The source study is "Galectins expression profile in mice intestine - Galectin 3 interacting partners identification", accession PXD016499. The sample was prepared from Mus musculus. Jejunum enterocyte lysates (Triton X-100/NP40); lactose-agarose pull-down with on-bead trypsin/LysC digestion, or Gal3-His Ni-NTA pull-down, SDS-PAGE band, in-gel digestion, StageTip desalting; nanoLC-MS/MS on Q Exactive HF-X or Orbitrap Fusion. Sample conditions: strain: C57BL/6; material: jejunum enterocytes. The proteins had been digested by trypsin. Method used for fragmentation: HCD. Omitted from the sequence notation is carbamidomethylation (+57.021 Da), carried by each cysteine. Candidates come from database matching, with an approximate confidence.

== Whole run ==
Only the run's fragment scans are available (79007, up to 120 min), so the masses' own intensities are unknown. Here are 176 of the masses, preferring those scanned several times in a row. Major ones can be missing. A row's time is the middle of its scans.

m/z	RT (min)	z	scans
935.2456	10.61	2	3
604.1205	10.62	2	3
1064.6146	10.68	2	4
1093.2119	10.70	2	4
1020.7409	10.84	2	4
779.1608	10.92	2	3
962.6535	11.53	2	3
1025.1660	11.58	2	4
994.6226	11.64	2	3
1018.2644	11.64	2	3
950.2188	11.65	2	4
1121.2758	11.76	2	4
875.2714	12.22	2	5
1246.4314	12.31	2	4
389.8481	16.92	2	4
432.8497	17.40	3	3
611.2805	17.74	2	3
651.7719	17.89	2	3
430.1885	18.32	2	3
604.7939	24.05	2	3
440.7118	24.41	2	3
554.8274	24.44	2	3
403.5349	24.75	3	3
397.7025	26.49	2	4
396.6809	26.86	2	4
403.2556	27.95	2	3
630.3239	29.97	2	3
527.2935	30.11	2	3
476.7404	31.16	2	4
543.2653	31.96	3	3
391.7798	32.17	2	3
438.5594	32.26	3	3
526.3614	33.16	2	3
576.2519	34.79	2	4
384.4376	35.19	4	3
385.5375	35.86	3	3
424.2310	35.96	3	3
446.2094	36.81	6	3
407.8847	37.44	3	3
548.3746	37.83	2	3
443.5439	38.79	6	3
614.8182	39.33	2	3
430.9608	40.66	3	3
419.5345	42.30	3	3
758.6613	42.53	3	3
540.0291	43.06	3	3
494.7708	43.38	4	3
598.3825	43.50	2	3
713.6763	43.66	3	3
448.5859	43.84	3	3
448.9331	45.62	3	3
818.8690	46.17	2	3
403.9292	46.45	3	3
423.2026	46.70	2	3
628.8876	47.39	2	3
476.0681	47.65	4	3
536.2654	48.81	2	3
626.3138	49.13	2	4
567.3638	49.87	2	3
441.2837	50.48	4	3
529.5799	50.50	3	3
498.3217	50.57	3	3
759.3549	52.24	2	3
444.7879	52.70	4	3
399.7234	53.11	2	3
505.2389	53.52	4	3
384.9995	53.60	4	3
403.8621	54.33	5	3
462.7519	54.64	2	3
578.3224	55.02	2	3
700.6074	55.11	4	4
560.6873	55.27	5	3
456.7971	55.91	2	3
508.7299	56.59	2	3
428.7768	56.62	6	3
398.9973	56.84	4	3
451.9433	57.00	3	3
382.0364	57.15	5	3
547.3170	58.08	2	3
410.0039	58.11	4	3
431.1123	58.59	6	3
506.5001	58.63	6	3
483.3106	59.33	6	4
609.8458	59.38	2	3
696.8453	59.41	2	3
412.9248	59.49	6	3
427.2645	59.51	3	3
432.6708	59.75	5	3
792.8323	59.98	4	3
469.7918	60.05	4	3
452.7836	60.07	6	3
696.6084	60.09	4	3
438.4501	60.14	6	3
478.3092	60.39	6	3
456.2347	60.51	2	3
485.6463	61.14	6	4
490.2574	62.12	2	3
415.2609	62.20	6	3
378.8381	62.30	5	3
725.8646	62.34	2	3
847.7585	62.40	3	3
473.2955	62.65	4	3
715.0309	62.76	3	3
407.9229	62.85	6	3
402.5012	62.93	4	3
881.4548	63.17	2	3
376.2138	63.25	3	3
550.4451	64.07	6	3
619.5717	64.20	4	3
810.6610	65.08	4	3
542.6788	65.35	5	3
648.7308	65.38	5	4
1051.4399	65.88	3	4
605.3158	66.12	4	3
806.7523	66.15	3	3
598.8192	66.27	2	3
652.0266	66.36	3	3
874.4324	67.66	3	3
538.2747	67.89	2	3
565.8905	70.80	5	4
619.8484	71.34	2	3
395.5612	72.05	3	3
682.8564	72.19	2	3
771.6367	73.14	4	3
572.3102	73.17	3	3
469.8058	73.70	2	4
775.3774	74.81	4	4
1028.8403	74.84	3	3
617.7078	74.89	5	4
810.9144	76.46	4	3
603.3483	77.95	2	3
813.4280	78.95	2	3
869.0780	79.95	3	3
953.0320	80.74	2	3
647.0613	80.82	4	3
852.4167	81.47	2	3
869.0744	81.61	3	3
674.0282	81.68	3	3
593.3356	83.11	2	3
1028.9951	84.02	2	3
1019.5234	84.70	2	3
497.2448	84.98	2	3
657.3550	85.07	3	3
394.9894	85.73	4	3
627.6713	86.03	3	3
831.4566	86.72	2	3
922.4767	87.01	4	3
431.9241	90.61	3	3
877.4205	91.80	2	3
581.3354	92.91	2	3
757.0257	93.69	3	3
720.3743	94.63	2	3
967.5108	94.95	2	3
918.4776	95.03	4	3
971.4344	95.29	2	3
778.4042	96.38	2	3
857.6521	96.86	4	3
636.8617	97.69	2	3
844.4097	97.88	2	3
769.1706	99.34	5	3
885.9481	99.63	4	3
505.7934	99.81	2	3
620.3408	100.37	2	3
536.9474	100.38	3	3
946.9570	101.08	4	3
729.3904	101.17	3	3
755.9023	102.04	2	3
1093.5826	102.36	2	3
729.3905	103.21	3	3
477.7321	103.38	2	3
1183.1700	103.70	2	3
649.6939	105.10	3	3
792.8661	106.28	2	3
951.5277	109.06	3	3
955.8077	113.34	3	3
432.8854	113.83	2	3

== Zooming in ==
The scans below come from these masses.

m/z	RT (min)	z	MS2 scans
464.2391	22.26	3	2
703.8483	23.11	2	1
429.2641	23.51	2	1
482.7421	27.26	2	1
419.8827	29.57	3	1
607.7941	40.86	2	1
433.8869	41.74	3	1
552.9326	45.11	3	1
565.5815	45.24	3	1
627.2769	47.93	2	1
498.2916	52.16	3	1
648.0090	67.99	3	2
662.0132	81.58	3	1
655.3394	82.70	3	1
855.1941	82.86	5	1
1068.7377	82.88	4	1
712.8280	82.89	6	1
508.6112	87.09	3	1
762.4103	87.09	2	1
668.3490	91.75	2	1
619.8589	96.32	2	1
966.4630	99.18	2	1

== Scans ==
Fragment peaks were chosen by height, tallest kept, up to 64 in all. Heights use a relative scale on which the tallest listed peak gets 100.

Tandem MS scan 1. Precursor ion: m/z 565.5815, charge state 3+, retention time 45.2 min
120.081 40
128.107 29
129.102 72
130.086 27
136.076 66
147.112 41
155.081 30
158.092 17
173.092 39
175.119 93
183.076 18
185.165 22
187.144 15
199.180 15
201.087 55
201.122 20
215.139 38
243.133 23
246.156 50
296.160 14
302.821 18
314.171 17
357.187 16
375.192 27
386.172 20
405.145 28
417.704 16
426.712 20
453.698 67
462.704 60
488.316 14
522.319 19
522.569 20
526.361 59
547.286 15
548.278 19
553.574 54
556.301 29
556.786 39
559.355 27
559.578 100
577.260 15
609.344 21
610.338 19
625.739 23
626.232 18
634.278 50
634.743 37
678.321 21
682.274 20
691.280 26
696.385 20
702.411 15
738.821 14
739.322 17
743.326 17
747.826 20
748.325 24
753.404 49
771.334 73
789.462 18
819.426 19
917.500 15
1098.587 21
Possible peptides:
* EALLSSAVDHGSDEAR with a calcium ion in place of two protons (+37.947 Da); the site is not settled	0.90
Peak assignments: precursor-H2O+++ (559.578), y1 (175.119), y7 (771.334), b2 (201.087), y2 (246.156), y6 (634.278), a2 (173.092), y12++ (634.743), y13++ (691.280), y14++ isotope (748.325), y12-H2O++ (625.739), y7++ (386.172), int(LS) (201.122), y15+++ (522.569), y13-H2O++ (682.274), y14++ (747.826), y12-NH3++ (626.232), b2-H2O (183.076), y1-NH3 (158.092), y14-H2O++ isotope (739.322), b3 (314.171), y3-H2O (357.187), y5 (577.260), b3-H2O (296.160), y14-H2O++ (738.821)

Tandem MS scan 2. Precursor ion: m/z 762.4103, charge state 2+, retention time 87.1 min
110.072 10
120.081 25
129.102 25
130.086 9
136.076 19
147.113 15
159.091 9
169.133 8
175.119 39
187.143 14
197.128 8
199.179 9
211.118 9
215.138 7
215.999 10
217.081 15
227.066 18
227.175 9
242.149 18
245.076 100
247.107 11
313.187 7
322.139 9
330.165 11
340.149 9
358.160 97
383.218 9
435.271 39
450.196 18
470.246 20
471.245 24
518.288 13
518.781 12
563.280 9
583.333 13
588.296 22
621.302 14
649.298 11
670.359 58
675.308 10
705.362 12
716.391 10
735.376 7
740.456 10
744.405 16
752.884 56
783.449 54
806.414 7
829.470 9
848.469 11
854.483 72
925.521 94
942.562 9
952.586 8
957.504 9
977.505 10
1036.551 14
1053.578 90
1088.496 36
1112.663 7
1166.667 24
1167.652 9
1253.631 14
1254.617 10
Possible peptides:
* DELLQAALSLSHAR	0.99
Peak assignments: b2 (245.076), b3 (358.160), y9 (925.521), y10 (1053.578), y8 (854.483), y6 (670.359), y7 (783.449), y1 (175.119), y11 (1166.667), b4 (471.245), y4 (470.246), int(LQ) (242.149), b2-H2O (227.066), a2 (217.081), y10-H2O++ (518.288), y5 (583.333), y10-NH3++ (518.781), a3 (330.165), imm H (110.072), int(LL-CO) (199.179), b3-H2O (340.149), y3 (383.218), int(LL) (227.175), int(LQA) (313.187)

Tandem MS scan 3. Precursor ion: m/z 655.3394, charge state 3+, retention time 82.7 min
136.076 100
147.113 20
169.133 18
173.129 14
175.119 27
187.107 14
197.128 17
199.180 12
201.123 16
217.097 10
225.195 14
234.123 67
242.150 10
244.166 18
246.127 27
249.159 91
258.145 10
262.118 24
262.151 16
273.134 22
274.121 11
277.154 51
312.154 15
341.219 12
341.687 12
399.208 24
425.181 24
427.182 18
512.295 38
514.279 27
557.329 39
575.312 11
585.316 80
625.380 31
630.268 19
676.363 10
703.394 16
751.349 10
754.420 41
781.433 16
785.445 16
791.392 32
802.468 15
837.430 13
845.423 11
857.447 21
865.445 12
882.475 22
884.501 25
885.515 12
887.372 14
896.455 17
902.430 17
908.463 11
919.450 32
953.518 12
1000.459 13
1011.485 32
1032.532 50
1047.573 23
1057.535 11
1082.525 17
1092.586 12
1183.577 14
Possible peptides: no reliable match

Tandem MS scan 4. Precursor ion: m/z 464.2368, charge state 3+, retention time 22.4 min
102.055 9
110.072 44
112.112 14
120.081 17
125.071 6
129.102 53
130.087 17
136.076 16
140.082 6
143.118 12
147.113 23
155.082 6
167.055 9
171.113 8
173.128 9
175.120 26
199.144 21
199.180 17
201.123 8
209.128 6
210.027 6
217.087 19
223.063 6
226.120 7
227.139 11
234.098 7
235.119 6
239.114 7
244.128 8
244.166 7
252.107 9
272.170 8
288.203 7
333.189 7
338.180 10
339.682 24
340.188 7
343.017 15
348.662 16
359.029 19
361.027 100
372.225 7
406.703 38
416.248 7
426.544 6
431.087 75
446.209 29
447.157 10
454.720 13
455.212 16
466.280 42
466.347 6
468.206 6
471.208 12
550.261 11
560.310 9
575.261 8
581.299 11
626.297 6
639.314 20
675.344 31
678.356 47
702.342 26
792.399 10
Possible peptides:
* [Delta:H(2)C(2)]-ISEDKNPDYRK	0.85
* other	0.15
Peak assignments: y1-H2O (129.102), y5 (678.356), y3 (466.280), y5++ (339.682), y1 (147.113), a2 (199.144), y1-NH3 (130.087), imm Y (136.076), b6-NH3++ (348.662), a1 (112.112), b4 (471.208), y4 (581.299), b2 (227.139), y6 (792.399), imm E (102.055), y10++ (626.297), b2-H2O (209.128)

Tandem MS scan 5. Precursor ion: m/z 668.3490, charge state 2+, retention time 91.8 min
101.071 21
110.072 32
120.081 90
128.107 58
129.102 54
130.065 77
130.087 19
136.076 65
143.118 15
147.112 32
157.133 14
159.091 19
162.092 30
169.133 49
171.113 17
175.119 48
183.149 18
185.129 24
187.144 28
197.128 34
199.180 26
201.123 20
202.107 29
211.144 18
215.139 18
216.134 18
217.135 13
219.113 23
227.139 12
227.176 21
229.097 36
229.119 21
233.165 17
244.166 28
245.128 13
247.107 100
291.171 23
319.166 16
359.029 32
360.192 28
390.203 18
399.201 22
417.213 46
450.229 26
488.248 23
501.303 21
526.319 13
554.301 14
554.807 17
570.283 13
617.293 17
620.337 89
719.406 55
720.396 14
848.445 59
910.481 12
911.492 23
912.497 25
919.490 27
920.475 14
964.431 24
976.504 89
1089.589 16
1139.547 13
Possible peptides:
* [Acetyl]-FGLGAEVGISTSR	0.85
* other	0.15
Peak assignments: b2 (247.107), imm F (120.081), y10 (976.504), y6 (620.337), y8 (848.445), y7 (719.406), y1 (175.119), b4 (417.213), b2-H2O (229.097), a1 (162.092), b3 (360.192), y9 (919.490), y4 (450.229), a2 (219.113), b5 (488.248), b4-H2O (399.201), int(EV) (229.119), int(IS) (201.123), int(GL) (171.113), b6 (617.293), y11 (1089.589), int(GL-CO) (143.118), y2-NH3 (245.128)

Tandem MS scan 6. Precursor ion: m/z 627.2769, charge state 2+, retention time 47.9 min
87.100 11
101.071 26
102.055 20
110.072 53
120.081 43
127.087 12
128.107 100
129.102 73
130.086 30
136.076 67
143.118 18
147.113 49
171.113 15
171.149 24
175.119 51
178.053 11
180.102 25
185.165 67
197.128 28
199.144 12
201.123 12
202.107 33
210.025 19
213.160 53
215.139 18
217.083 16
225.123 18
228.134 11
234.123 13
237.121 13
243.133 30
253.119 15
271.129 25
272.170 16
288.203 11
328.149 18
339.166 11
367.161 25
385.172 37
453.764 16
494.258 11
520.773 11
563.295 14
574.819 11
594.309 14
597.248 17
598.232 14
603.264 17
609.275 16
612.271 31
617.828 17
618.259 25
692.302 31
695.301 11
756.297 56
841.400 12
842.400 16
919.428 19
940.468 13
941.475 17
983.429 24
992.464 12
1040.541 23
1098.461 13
Possible peptides: no confident match

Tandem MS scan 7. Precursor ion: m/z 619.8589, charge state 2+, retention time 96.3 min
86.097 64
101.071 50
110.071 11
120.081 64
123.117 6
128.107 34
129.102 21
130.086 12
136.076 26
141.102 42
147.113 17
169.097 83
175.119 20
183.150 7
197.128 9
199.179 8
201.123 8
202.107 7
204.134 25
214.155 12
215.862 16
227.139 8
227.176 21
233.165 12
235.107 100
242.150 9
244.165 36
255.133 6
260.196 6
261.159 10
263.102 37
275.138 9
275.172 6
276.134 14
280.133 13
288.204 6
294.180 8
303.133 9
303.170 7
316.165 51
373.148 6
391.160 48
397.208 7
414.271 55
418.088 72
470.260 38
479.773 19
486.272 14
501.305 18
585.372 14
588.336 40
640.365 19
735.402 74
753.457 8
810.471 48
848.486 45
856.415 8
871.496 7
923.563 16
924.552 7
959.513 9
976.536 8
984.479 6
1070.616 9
Possible peptides:
* [Delta:H(2)C(2)]-AAFIGIGLPEPK	0.85
* other	0.15
Peak assignments: b2 (169.097), imm L/I (86.097), imm F (120.081), b3 (316.165), y8 (810.471), a2 (141.102), y4 (470.260), y2 (244.165), y1-H2O (129.102), y6 (640.365), y1 (147.113), y9 (923.563), b5 (486.272), y1-NH3 (130.086), y10 (1070.616), y2-NH3 (227.139), int(GLPE) (397.208)

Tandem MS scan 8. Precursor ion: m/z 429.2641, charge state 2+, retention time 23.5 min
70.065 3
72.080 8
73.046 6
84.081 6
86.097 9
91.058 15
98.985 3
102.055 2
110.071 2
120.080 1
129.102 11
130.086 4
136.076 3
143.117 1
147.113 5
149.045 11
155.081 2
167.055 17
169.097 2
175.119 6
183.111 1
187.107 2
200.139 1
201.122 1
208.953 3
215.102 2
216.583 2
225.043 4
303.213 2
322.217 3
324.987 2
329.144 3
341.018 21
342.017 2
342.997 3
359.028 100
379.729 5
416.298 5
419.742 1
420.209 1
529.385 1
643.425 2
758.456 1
Possible peptides:
* VDNLKLR	0.70
* other	0.30
Peak assignments: imm L/I (86.097), imm V (72.080), y1 (175.119), imm K-NH3 (84.081), y6++ (379.729), y3 (416.298), y5++ (322.217), b3 (329.144), b2 (215.102), y5 (643.425), a2 (187.107), y6 (758.456), y4 (529.385)

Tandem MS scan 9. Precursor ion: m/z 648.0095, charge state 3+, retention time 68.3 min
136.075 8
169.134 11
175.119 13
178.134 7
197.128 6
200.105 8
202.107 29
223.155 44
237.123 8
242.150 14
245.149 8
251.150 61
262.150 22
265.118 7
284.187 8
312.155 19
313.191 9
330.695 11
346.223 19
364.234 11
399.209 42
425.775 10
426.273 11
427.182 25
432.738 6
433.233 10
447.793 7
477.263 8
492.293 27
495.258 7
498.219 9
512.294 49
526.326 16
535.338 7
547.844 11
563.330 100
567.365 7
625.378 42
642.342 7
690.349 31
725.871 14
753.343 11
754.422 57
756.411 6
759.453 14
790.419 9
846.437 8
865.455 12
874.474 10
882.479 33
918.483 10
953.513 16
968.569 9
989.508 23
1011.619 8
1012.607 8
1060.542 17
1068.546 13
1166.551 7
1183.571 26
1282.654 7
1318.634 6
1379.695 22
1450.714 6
Possible peptides:
* HLLQAPVDDAQEILHSR	0.99
Peak assignments: b5 (563.330), b2 (251.150), y6 (754.422), y4 (512.294), a2 (223.155), y5 (625.378), y3 (399.209), y7 (882.479), y12++ (690.349), b4 (492.293), y10 (1183.571), int(PVDD) (427.182), b9 (989.508), y2 (262.150), y12 (1379.695), int(PVD) (312.155), b3-H2O (346.223), b10 (1060.542), y8 (953.513), b7 (759.453), y13++ (725.871), int(LQ) (242.150), y1 (175.119), y9 (1068.546), y7-NH3 (865.455), int(LLQA) (426.273), b3 (364.234), b6++ (330.695), int(PV-CO) (169.134), b8 (874.474), y7-NH3++ (433.233), y5++ (313.191), int(PVDDA) (498.219), int(QA) (200.105), y15++ (846.437), y8++ (477.263), b9++ (495.258), a5 (535.338), precursor-NH3+++ (642.342), y10-NH3 (1166.551), int(PV) (197.128), y13 (1450.714), y7-H2O++ (432.738)

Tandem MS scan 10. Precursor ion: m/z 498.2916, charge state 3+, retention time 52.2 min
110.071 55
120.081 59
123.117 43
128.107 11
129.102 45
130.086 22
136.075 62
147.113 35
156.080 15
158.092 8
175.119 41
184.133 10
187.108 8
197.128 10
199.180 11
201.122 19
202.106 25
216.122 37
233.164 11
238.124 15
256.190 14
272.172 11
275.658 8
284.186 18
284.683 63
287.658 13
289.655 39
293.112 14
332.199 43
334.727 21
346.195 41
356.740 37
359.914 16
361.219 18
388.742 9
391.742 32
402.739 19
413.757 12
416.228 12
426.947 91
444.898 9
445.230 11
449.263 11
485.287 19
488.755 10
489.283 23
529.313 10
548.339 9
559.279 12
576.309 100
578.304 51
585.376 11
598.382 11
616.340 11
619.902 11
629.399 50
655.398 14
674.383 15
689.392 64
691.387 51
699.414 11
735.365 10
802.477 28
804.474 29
Possible peptides:
* [Acetyl]-LRHEILLSQSVR	0.80
* other	0.20
Peak assignments: y5 (576.309), y6 (689.392), imm H (110.071), b5 (691.387), b4 (578.304), y1 (175.119), b5++ (346.195), b4++ (289.655), b6 (804.474), y7 (802.477), b6++ (402.739), y3 (361.219), y5-NH3 (559.279), a1 (128.107), b3 (449.263), y1-NH3 (158.092)

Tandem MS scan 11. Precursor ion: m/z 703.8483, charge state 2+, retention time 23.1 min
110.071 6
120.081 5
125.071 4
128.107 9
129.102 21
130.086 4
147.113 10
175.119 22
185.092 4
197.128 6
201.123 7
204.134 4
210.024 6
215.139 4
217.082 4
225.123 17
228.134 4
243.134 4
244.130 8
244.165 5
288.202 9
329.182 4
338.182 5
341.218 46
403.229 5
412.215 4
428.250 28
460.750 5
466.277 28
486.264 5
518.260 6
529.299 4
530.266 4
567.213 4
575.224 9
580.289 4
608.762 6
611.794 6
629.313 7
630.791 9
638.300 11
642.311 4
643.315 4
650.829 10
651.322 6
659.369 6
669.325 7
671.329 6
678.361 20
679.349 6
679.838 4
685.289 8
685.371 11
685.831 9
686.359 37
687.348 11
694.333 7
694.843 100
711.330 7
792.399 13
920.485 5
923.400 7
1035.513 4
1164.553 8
Against scan 4, this peptide measures about 15.99 Da heavier. The peaks in common include that scan's y1, y3, y5 and y6. Moved by the same mass: scan 4's b2 to 243.134.
Possible peptides:
* [Acetyl]-ISEDKNPDYRK	0.85
* other	0.15
Peak assignments: precursor-H2O++ (694.843), y3 (466.277), y1-H2O (129.102), y5 (678.361), b2-H2O (225.123), y6 (792.399), y1 (147.113), b10++ (630.791), a1 (128.107), y9 (1164.553), b6-H2O (711.330), b8-H2O (923.400), y8++ (518.260), y7 (920.485), y7++ (460.750), a2 (215.139), b2 (243.134), y1-NH3 (130.086), y8 (1035.513)

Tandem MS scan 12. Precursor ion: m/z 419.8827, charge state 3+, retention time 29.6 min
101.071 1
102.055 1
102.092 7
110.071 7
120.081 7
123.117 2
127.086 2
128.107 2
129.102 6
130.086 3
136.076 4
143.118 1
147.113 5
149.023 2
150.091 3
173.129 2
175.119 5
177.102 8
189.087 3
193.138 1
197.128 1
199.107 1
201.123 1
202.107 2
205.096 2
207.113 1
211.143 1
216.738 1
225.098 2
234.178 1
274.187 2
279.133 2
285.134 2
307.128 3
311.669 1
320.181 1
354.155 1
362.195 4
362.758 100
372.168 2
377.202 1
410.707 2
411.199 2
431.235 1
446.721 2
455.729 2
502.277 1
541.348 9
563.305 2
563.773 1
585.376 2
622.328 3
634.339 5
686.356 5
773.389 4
Possible peptides:
* LSFHSPSAQQR	0.99
Peak assignments: imm F (120.081), imm H (110.071), y1 (175.119), y6 (686.356), y7 (773.389), a2 (173.129), y8-H2O++ (446.721), y8++ (455.729), y4 (502.277), b2 (201.123), y3 (431.235), y10-H2O++ (563.773), imm Q (101.071)

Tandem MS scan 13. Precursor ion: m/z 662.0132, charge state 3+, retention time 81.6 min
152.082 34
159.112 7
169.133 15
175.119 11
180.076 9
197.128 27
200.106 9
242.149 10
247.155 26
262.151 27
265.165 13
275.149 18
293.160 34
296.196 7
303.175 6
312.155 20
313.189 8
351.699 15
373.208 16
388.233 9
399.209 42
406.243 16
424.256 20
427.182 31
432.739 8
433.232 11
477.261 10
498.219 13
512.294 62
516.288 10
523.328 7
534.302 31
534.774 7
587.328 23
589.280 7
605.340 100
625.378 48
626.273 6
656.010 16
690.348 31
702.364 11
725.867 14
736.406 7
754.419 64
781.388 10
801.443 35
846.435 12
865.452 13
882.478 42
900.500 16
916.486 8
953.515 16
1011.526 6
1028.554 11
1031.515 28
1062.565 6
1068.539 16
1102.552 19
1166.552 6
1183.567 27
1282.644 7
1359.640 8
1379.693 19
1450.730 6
Against scan 9, the neutral mass is about 42.01 Da heavier. Recurring here: scan 9's y8++, y9, y10, y12, y12++, y13, y13++ and y15++. Shifted by that mass, divided by the ion's charge: that scan's b2 to 293.160, b3 to 406.243, b4 to 534.302, b5 to 605.340, b6++ to 351.699.
Possible peptides:
* [Acetyl]-HLLQAPVDDAQEILHSR	0.90
Peak assignments: b5 (605.340), y6 (754.419), y4 (512.294), y5 (625.378), y3 (399.209), y7 (882.478), b2 (293.160), a1 (152.082), int(PVDD) (427.182), y12++ (690.348), b4 (534.302), b9 (1031.515), int(PV) (197.128), y10 (1183.567), y2 (262.151), b5-H2O (587.328), int(PVD) (312.155), y12 (1379.693), b10 (1102.552), b2-H2O (275.149), b3 (406.243), y9 (1068.539), y8 (953.515), precursor-H2O+++ (656.010), int(PV-CO) (169.133), b6++ (351.699), y13++ (725.867), y7-NH3 (865.452), int(PVDDA) (498.219), a2 (265.165), y15++ (846.435), y7-NH3++ (433.232), y1 (175.119), int(LQ) (242.149), b4-H2O (516.288), y14-NH3++ (781.388), y8++ (477.261), y3++ (200.106), b1 (180.076), b3-H2O (388.233), b8 (916.486), b12 (1359.640), y5++ (313.189), y7-H2O++ (432.739), y11 (1282.644), y9++ (534.774), y6-H2O (736.406), y10-NH3 (1166.552), y13 (1450.730), b5++ (303.175), int(PVDDAQ) (626.273)

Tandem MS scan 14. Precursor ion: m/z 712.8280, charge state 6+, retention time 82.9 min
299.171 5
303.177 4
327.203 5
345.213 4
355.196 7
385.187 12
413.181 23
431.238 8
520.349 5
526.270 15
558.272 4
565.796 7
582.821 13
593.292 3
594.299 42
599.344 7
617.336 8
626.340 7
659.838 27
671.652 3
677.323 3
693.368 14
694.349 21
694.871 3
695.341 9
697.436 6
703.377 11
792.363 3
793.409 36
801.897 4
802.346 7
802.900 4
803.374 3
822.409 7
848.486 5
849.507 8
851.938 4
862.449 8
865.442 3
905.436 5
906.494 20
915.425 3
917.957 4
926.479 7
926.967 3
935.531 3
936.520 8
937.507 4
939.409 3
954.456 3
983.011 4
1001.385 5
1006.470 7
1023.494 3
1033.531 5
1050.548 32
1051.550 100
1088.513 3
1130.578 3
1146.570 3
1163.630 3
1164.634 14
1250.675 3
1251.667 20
Possible peptides:
* AQVCVEDISDILEDHAQHHFHPYIAYCSNEVYQQR	0.90
Peak assignments: y4 (594.299), y5 (693.368), y3 (431.238), b7 (802.346), y6 (822.409), y8-NH3 (1006.470), b3 (299.171), b5 (558.272), y2 (303.177), b8 (915.425), y8 (1023.494)

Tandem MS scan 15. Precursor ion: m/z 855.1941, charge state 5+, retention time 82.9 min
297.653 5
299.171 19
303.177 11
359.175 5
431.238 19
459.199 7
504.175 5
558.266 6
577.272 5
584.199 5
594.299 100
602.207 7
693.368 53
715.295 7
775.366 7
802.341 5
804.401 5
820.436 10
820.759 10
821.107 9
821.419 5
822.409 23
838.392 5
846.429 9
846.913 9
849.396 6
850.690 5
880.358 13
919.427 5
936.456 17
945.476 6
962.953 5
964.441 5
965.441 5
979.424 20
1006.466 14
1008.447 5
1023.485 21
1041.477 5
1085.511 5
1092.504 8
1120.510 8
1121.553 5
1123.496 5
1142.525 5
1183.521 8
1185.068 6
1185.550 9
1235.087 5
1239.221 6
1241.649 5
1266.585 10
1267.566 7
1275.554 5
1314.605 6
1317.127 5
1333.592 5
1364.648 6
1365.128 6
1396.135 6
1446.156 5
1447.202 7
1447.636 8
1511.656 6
Same neutral mass as scan 14, at another charge and at about the same time. Recurring here: that scan's b5, b7, y2, y3, y4, y5, y6 and y8.
Possible peptides:
* AQVCVEDISDILEDHAQHHFHPYIAYCSNEVYQQR	0.90
Peak assignments: y4 (594.299), y5 (693.368), y6 (822.409), y8 (1023.485), y3 (431.238), b3 (299.171), y7 (936.456), y8-NH3 (1006.466), y2 (303.177), y9 (1183.521), b4 (459.199), b5 (558.266), int(CVED) (504.175), y4-NH3 (577.272), int(VCV) (359.175), y15++ (964.441), y4++ (297.653), b7 (802.341), y6-H2O (804.401), y7-NH3 (919.427)

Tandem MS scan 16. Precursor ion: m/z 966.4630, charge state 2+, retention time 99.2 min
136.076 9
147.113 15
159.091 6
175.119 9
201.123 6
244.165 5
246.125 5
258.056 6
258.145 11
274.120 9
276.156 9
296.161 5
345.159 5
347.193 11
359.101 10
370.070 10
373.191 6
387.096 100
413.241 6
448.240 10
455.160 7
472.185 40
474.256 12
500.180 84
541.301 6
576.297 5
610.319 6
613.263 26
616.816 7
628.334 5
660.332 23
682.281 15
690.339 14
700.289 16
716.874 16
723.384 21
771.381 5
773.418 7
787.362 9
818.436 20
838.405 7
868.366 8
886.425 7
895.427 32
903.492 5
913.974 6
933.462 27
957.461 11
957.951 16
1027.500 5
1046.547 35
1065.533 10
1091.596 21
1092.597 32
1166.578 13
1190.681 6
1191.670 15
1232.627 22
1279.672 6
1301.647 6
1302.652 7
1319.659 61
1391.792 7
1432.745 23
Possible peptides:
* CN[Ammonia-loss]EIISWLDKNQTAEK	0.75
* other	0.25
Peak assignments: b3 (387.096), b4 (500.180), y11 (1319.659), a4 (472.185), y9 (1046.547), y8 (933.462), b5 (613.263), y11++ (660.332), y12 (1432.745), y10 (1232.627), y7 (818.436), precursor-NH3++ (957.951), b6 (700.289), y12++ (716.874), y1 (147.113), b6-H2O (682.281), y6 (690.339), precursor-H2O++ (957.461), y2-H2O (258.145), y3 (347.193), a3 (359.101), b3-NH3 (370.070), y4 (448.240), int(SW) (274.120), y2 (276.156), b7-H2O (868.366), y13++ (773.418), y11-H2O isotope (1302.652), y10++ (616.816), int(IS) (201.123), y11-H2O (1301.647), b2 (258.056), imm W (159.091), int(SW-CO) (246.125), y5 (576.297)

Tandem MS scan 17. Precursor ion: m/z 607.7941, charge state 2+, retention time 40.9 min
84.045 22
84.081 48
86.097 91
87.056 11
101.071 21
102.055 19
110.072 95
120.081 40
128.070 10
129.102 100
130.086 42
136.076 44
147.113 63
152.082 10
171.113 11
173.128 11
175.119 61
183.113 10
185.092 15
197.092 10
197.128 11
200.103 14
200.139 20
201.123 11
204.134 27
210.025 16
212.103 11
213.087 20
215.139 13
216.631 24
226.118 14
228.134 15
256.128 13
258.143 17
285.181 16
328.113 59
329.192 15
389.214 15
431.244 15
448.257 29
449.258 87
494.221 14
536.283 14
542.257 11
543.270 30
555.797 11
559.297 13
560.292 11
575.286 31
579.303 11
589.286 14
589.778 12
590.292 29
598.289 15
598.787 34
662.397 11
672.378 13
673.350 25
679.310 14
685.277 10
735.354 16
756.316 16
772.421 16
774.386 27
Possible peptides:
* [Delta:H(2)C(2)]-EGDLTHFNQK	0.60
* other	0.40
Peak assignments: y1-H2O (129.102), imm H (110.072), imm L/I (86.097), y1 (147.113), b3 (328.113), imm K-NH3 (84.081), y1-NH3 (130.086), imm F (120.081), precursor-H2O++ (598.787), y6 (774.386), imm E-H2O (84.045), imm Q (101.071), b2 (213.087), imm E (102.055), y2-NH3 (258.143), y3 (389.214), a2 (185.092), y4 (536.283), b6 (679.310), imm N (87.056), a1 (128.070)

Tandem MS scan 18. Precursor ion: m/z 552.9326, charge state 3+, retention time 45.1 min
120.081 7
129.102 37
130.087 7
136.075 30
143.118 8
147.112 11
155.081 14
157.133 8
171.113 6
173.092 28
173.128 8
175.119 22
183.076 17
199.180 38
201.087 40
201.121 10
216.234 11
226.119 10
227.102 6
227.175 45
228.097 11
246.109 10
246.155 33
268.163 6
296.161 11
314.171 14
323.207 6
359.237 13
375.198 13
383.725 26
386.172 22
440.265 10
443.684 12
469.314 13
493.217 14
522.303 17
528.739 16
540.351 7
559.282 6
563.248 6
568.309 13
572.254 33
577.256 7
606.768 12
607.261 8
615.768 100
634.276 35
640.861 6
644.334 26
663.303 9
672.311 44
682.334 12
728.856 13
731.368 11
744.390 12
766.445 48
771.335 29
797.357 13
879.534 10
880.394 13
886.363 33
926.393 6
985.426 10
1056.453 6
Relative to scan 1, the neutral mass is about 37.95 Da lighter. Recurring here: scan 1's b2, b3, y1, y2, y5, y6, y7 and y7++. Moved by the same mass, divided by the ion's charge: scan 1's y12++ to 615.768, y13++ to 672.311, y14++ to 728.856.
Possible peptides:
* EALLSSAVDHGSDEAR	0.99
Peak assignments: y12++ (615.768), int(LL) (227.175), y13++ (672.311), b2 (201.087), int(LL-CO) (199.180), y6 (634.276), y2 (246.155), y8 (886.363), y11++ (572.254), y7 (771.335), a2 (173.092), y7++ (386.172), y1 (175.119), b2-H2O (183.076), y10++ (528.739), b3 (314.171), y9++ (493.217), y14++ (728.856), y3 (375.198), y8++ (443.684), y12-H2O++ (606.768), b3-H2O (296.161), int(SSA-H2O) (228.097), int(LS) (201.121), int(SSA) (246.109), y9 (985.426), y13-H2O++ (663.303), int(LS-CO) (173.128), int(AV-CO) (143.118), y12-NH3++ (607.261), y5 (577.256), y11-H2O++ (563.248), int(AV) (171.113)

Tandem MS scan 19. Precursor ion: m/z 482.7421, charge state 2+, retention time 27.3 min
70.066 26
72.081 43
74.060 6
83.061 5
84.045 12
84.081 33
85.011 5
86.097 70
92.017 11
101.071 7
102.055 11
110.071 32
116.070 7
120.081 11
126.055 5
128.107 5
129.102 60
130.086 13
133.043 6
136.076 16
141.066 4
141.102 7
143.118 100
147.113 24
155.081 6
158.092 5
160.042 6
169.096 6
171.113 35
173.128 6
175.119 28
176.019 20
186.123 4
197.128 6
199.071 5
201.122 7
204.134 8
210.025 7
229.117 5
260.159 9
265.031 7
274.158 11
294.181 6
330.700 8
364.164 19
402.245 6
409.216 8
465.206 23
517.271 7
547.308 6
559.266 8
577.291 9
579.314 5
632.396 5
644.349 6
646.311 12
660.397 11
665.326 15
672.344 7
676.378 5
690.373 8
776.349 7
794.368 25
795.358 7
Possible peptides:
* AVESLTCGK	0.99
Peak assignments: a2 (143.118), imm L/I (86.097), y1-H2O (129.102), imm V (72.081), b2 (171.113), imm K-NH3 (84.081), y7 (794.368), y1 (147.113), y4 (465.206), y3 (364.164), y6 (665.326), y1-NH3 (130.086), imm E-H2O (84.045), imm E (102.055), y2 (204.134), int(SL) (201.122), imm T (74.060), imm C(cam) (133.043), int(SL-CO) (173.128), int(VE) (229.117), y2-H2O (186.123)

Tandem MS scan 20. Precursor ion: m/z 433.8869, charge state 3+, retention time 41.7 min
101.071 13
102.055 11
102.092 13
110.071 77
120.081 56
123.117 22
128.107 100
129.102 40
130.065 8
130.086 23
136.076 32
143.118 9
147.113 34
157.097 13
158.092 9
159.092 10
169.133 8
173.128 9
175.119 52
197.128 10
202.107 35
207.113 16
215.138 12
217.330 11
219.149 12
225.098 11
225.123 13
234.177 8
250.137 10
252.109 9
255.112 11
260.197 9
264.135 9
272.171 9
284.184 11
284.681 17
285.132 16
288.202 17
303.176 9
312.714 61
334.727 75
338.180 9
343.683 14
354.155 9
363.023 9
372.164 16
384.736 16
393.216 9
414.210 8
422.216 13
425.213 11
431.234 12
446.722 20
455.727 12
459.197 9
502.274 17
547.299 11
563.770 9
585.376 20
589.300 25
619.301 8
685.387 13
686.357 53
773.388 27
Against scan 12, the neutral mass is about 42.01 Da heavier. Shared peaks include that scan's y1, y3, y4, y6, y7 and y8++.
Possible peptides:
* [Acetyl]-LSFHSPSAQQR	0.85
* other	0.15
Peak assignments: a1 (128.107), imm H (110.071), imm F (120.081), y6 (686.357), y1 (175.119), y7 (773.388), y5 (589.300), y8-H2O++ (446.722), y4 (502.274), int(FH) (285.132), int(SFH) (372.164), y6++ (343.683), imm Q (101.071), b2-H2O (225.123), a2 (215.138), y8++ (455.727), y3 (431.234), int(HS) (225.098), y1-NH3 (158.092), y10-H2O++ (563.770), int(SFHS) (459.197), b4++ (264.135), int(SFH-H2O) (354.155), y2 (303.176), y3-NH3 (414.210)

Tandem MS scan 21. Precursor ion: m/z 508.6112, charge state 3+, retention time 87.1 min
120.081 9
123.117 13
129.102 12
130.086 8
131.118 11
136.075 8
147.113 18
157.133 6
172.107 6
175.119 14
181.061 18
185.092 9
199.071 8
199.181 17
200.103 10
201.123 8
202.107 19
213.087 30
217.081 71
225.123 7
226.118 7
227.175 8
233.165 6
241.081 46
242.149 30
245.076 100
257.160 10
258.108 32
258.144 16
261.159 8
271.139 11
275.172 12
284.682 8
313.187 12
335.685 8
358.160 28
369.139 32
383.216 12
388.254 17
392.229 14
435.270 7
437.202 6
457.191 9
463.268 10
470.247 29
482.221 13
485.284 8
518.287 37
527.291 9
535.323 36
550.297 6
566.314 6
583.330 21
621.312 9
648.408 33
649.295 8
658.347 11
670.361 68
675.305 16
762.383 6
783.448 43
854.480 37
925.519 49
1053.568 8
Same neutral mass as scan 2, in a different charge state and at about the same time. Shared peaks include scan 2's y3, y4, y5, y6, y7, y8, y9 and y10.
Possible peptides:
* DELLQAALSLSHAR	0.99
Peak assignments: b2 (245.076), a2 (217.081), y6 (670.361), y9 (925.519), y7 (783.448), y8 (854.480), y10-H2O++ (518.287), int(LQ) (242.149), y4 (470.247), b3 (358.160), y5 (583.330), int(LL-CO) (199.181), y1 (175.119), y7++ (392.229), y3 (383.216), int(LQA) (313.187), int(QAA) (271.139), y9++ (463.268), int(QA) (200.103), y10++ (527.291), int(LL) (227.175), y6++ (335.685), int(LS) (201.123), y10 (1053.568), int(QA-CO) (172.107)

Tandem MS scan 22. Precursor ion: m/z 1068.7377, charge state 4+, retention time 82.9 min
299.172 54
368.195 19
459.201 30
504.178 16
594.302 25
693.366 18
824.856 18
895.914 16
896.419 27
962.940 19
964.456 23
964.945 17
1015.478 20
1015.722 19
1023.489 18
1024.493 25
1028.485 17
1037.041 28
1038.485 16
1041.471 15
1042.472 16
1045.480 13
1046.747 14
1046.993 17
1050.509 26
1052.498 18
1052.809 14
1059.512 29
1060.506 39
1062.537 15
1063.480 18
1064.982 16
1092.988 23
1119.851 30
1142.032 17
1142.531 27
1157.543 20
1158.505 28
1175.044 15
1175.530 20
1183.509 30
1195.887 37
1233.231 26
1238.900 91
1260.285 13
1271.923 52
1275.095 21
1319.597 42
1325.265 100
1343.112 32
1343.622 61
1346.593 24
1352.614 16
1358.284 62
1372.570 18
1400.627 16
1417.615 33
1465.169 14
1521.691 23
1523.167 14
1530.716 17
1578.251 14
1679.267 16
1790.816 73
The same neutral mass as scan 14, in a different charge state and at about the same time. Shared peaks include scan 14's b3, y4, y5 and y8.
Possible peptides:
* AQVCVEDISDILEDHAQHHFHPYIAYCSNEVYQQR	0.99
Peak assignments: y32+++ (1325.265), y30+++ (1238.900), y14 (1790.816), y33+++ (1358.284), y21++ isotope (1343.622), b3 (299.172), y31+++ (1271.923), y29+++ (1195.887), y11 (1417.615), y21++ (1343.112), y27+++ (1119.851), b4 (459.201), y9 (1183.509), y14++ isotope (896.419), y4 (594.302), y10 (1346.593), y24++ (1521.691), y15++ (964.456), y28+++ (1157.543), y25+++ (1052.498), y5 (693.366), y8 (1023.489), y12 (1530.716), int(CVED) (504.178), y14++ (895.914), y27++ (1679.267), y22++ (1400.627), y18++ (1175.044), y23++ (1465.169), y25++ (1578.251)

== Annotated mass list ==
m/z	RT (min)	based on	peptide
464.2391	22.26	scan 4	[Delta:H(2)C(2)]-ISEDKNPDYRK
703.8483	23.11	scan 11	[Acetyl]-ISEDKNPDYRK
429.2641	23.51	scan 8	VDNLKLR (uncertain)
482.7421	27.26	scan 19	AVESLTCGK
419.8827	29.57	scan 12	LSFHSPSAQQR
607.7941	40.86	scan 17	[Delta:H(2)C(2)]-EGDLTHFNQK (uncertain)
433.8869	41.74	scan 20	[Acetyl]-LSFHSPSAQQR
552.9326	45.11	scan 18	EALLSSAVDHGSDEAR
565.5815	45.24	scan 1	EALLSSAVDHGSDEAR, carrying a calcium ion in place of two protons (+37.947 Da) at an undetermined site
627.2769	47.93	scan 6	unknown
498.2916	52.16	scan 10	[Acetyl]-LRHEILLSQSVR (uncertain)
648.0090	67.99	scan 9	HLLQAPVDDAQEILHSR
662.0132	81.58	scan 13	[Acetyl]-HLLQAPVDDAQEILHSR
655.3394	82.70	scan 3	unknown
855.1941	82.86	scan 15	AQVCVEDISDILEDHAQHHFHPYIAYCSNEVYQQR
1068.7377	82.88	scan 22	AQVCVEDISDILEDHAQHHFHPYIAYCSNEVYQQR
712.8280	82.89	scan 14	AQVCVEDISDILEDHAQHHFHPYIAYCSNEVYQQR
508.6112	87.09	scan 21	DELLQAALSLSHAR
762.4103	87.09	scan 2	DELLQAALSLSHAR
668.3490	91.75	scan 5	[Acetyl]-FGLGAEVGISTSR
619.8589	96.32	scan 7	[Delta:H(2)C(2)]-AAFIGIGLPEPK
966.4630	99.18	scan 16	CN[Ammonia-loss]EIISWLDKNQTAEK (uncertain)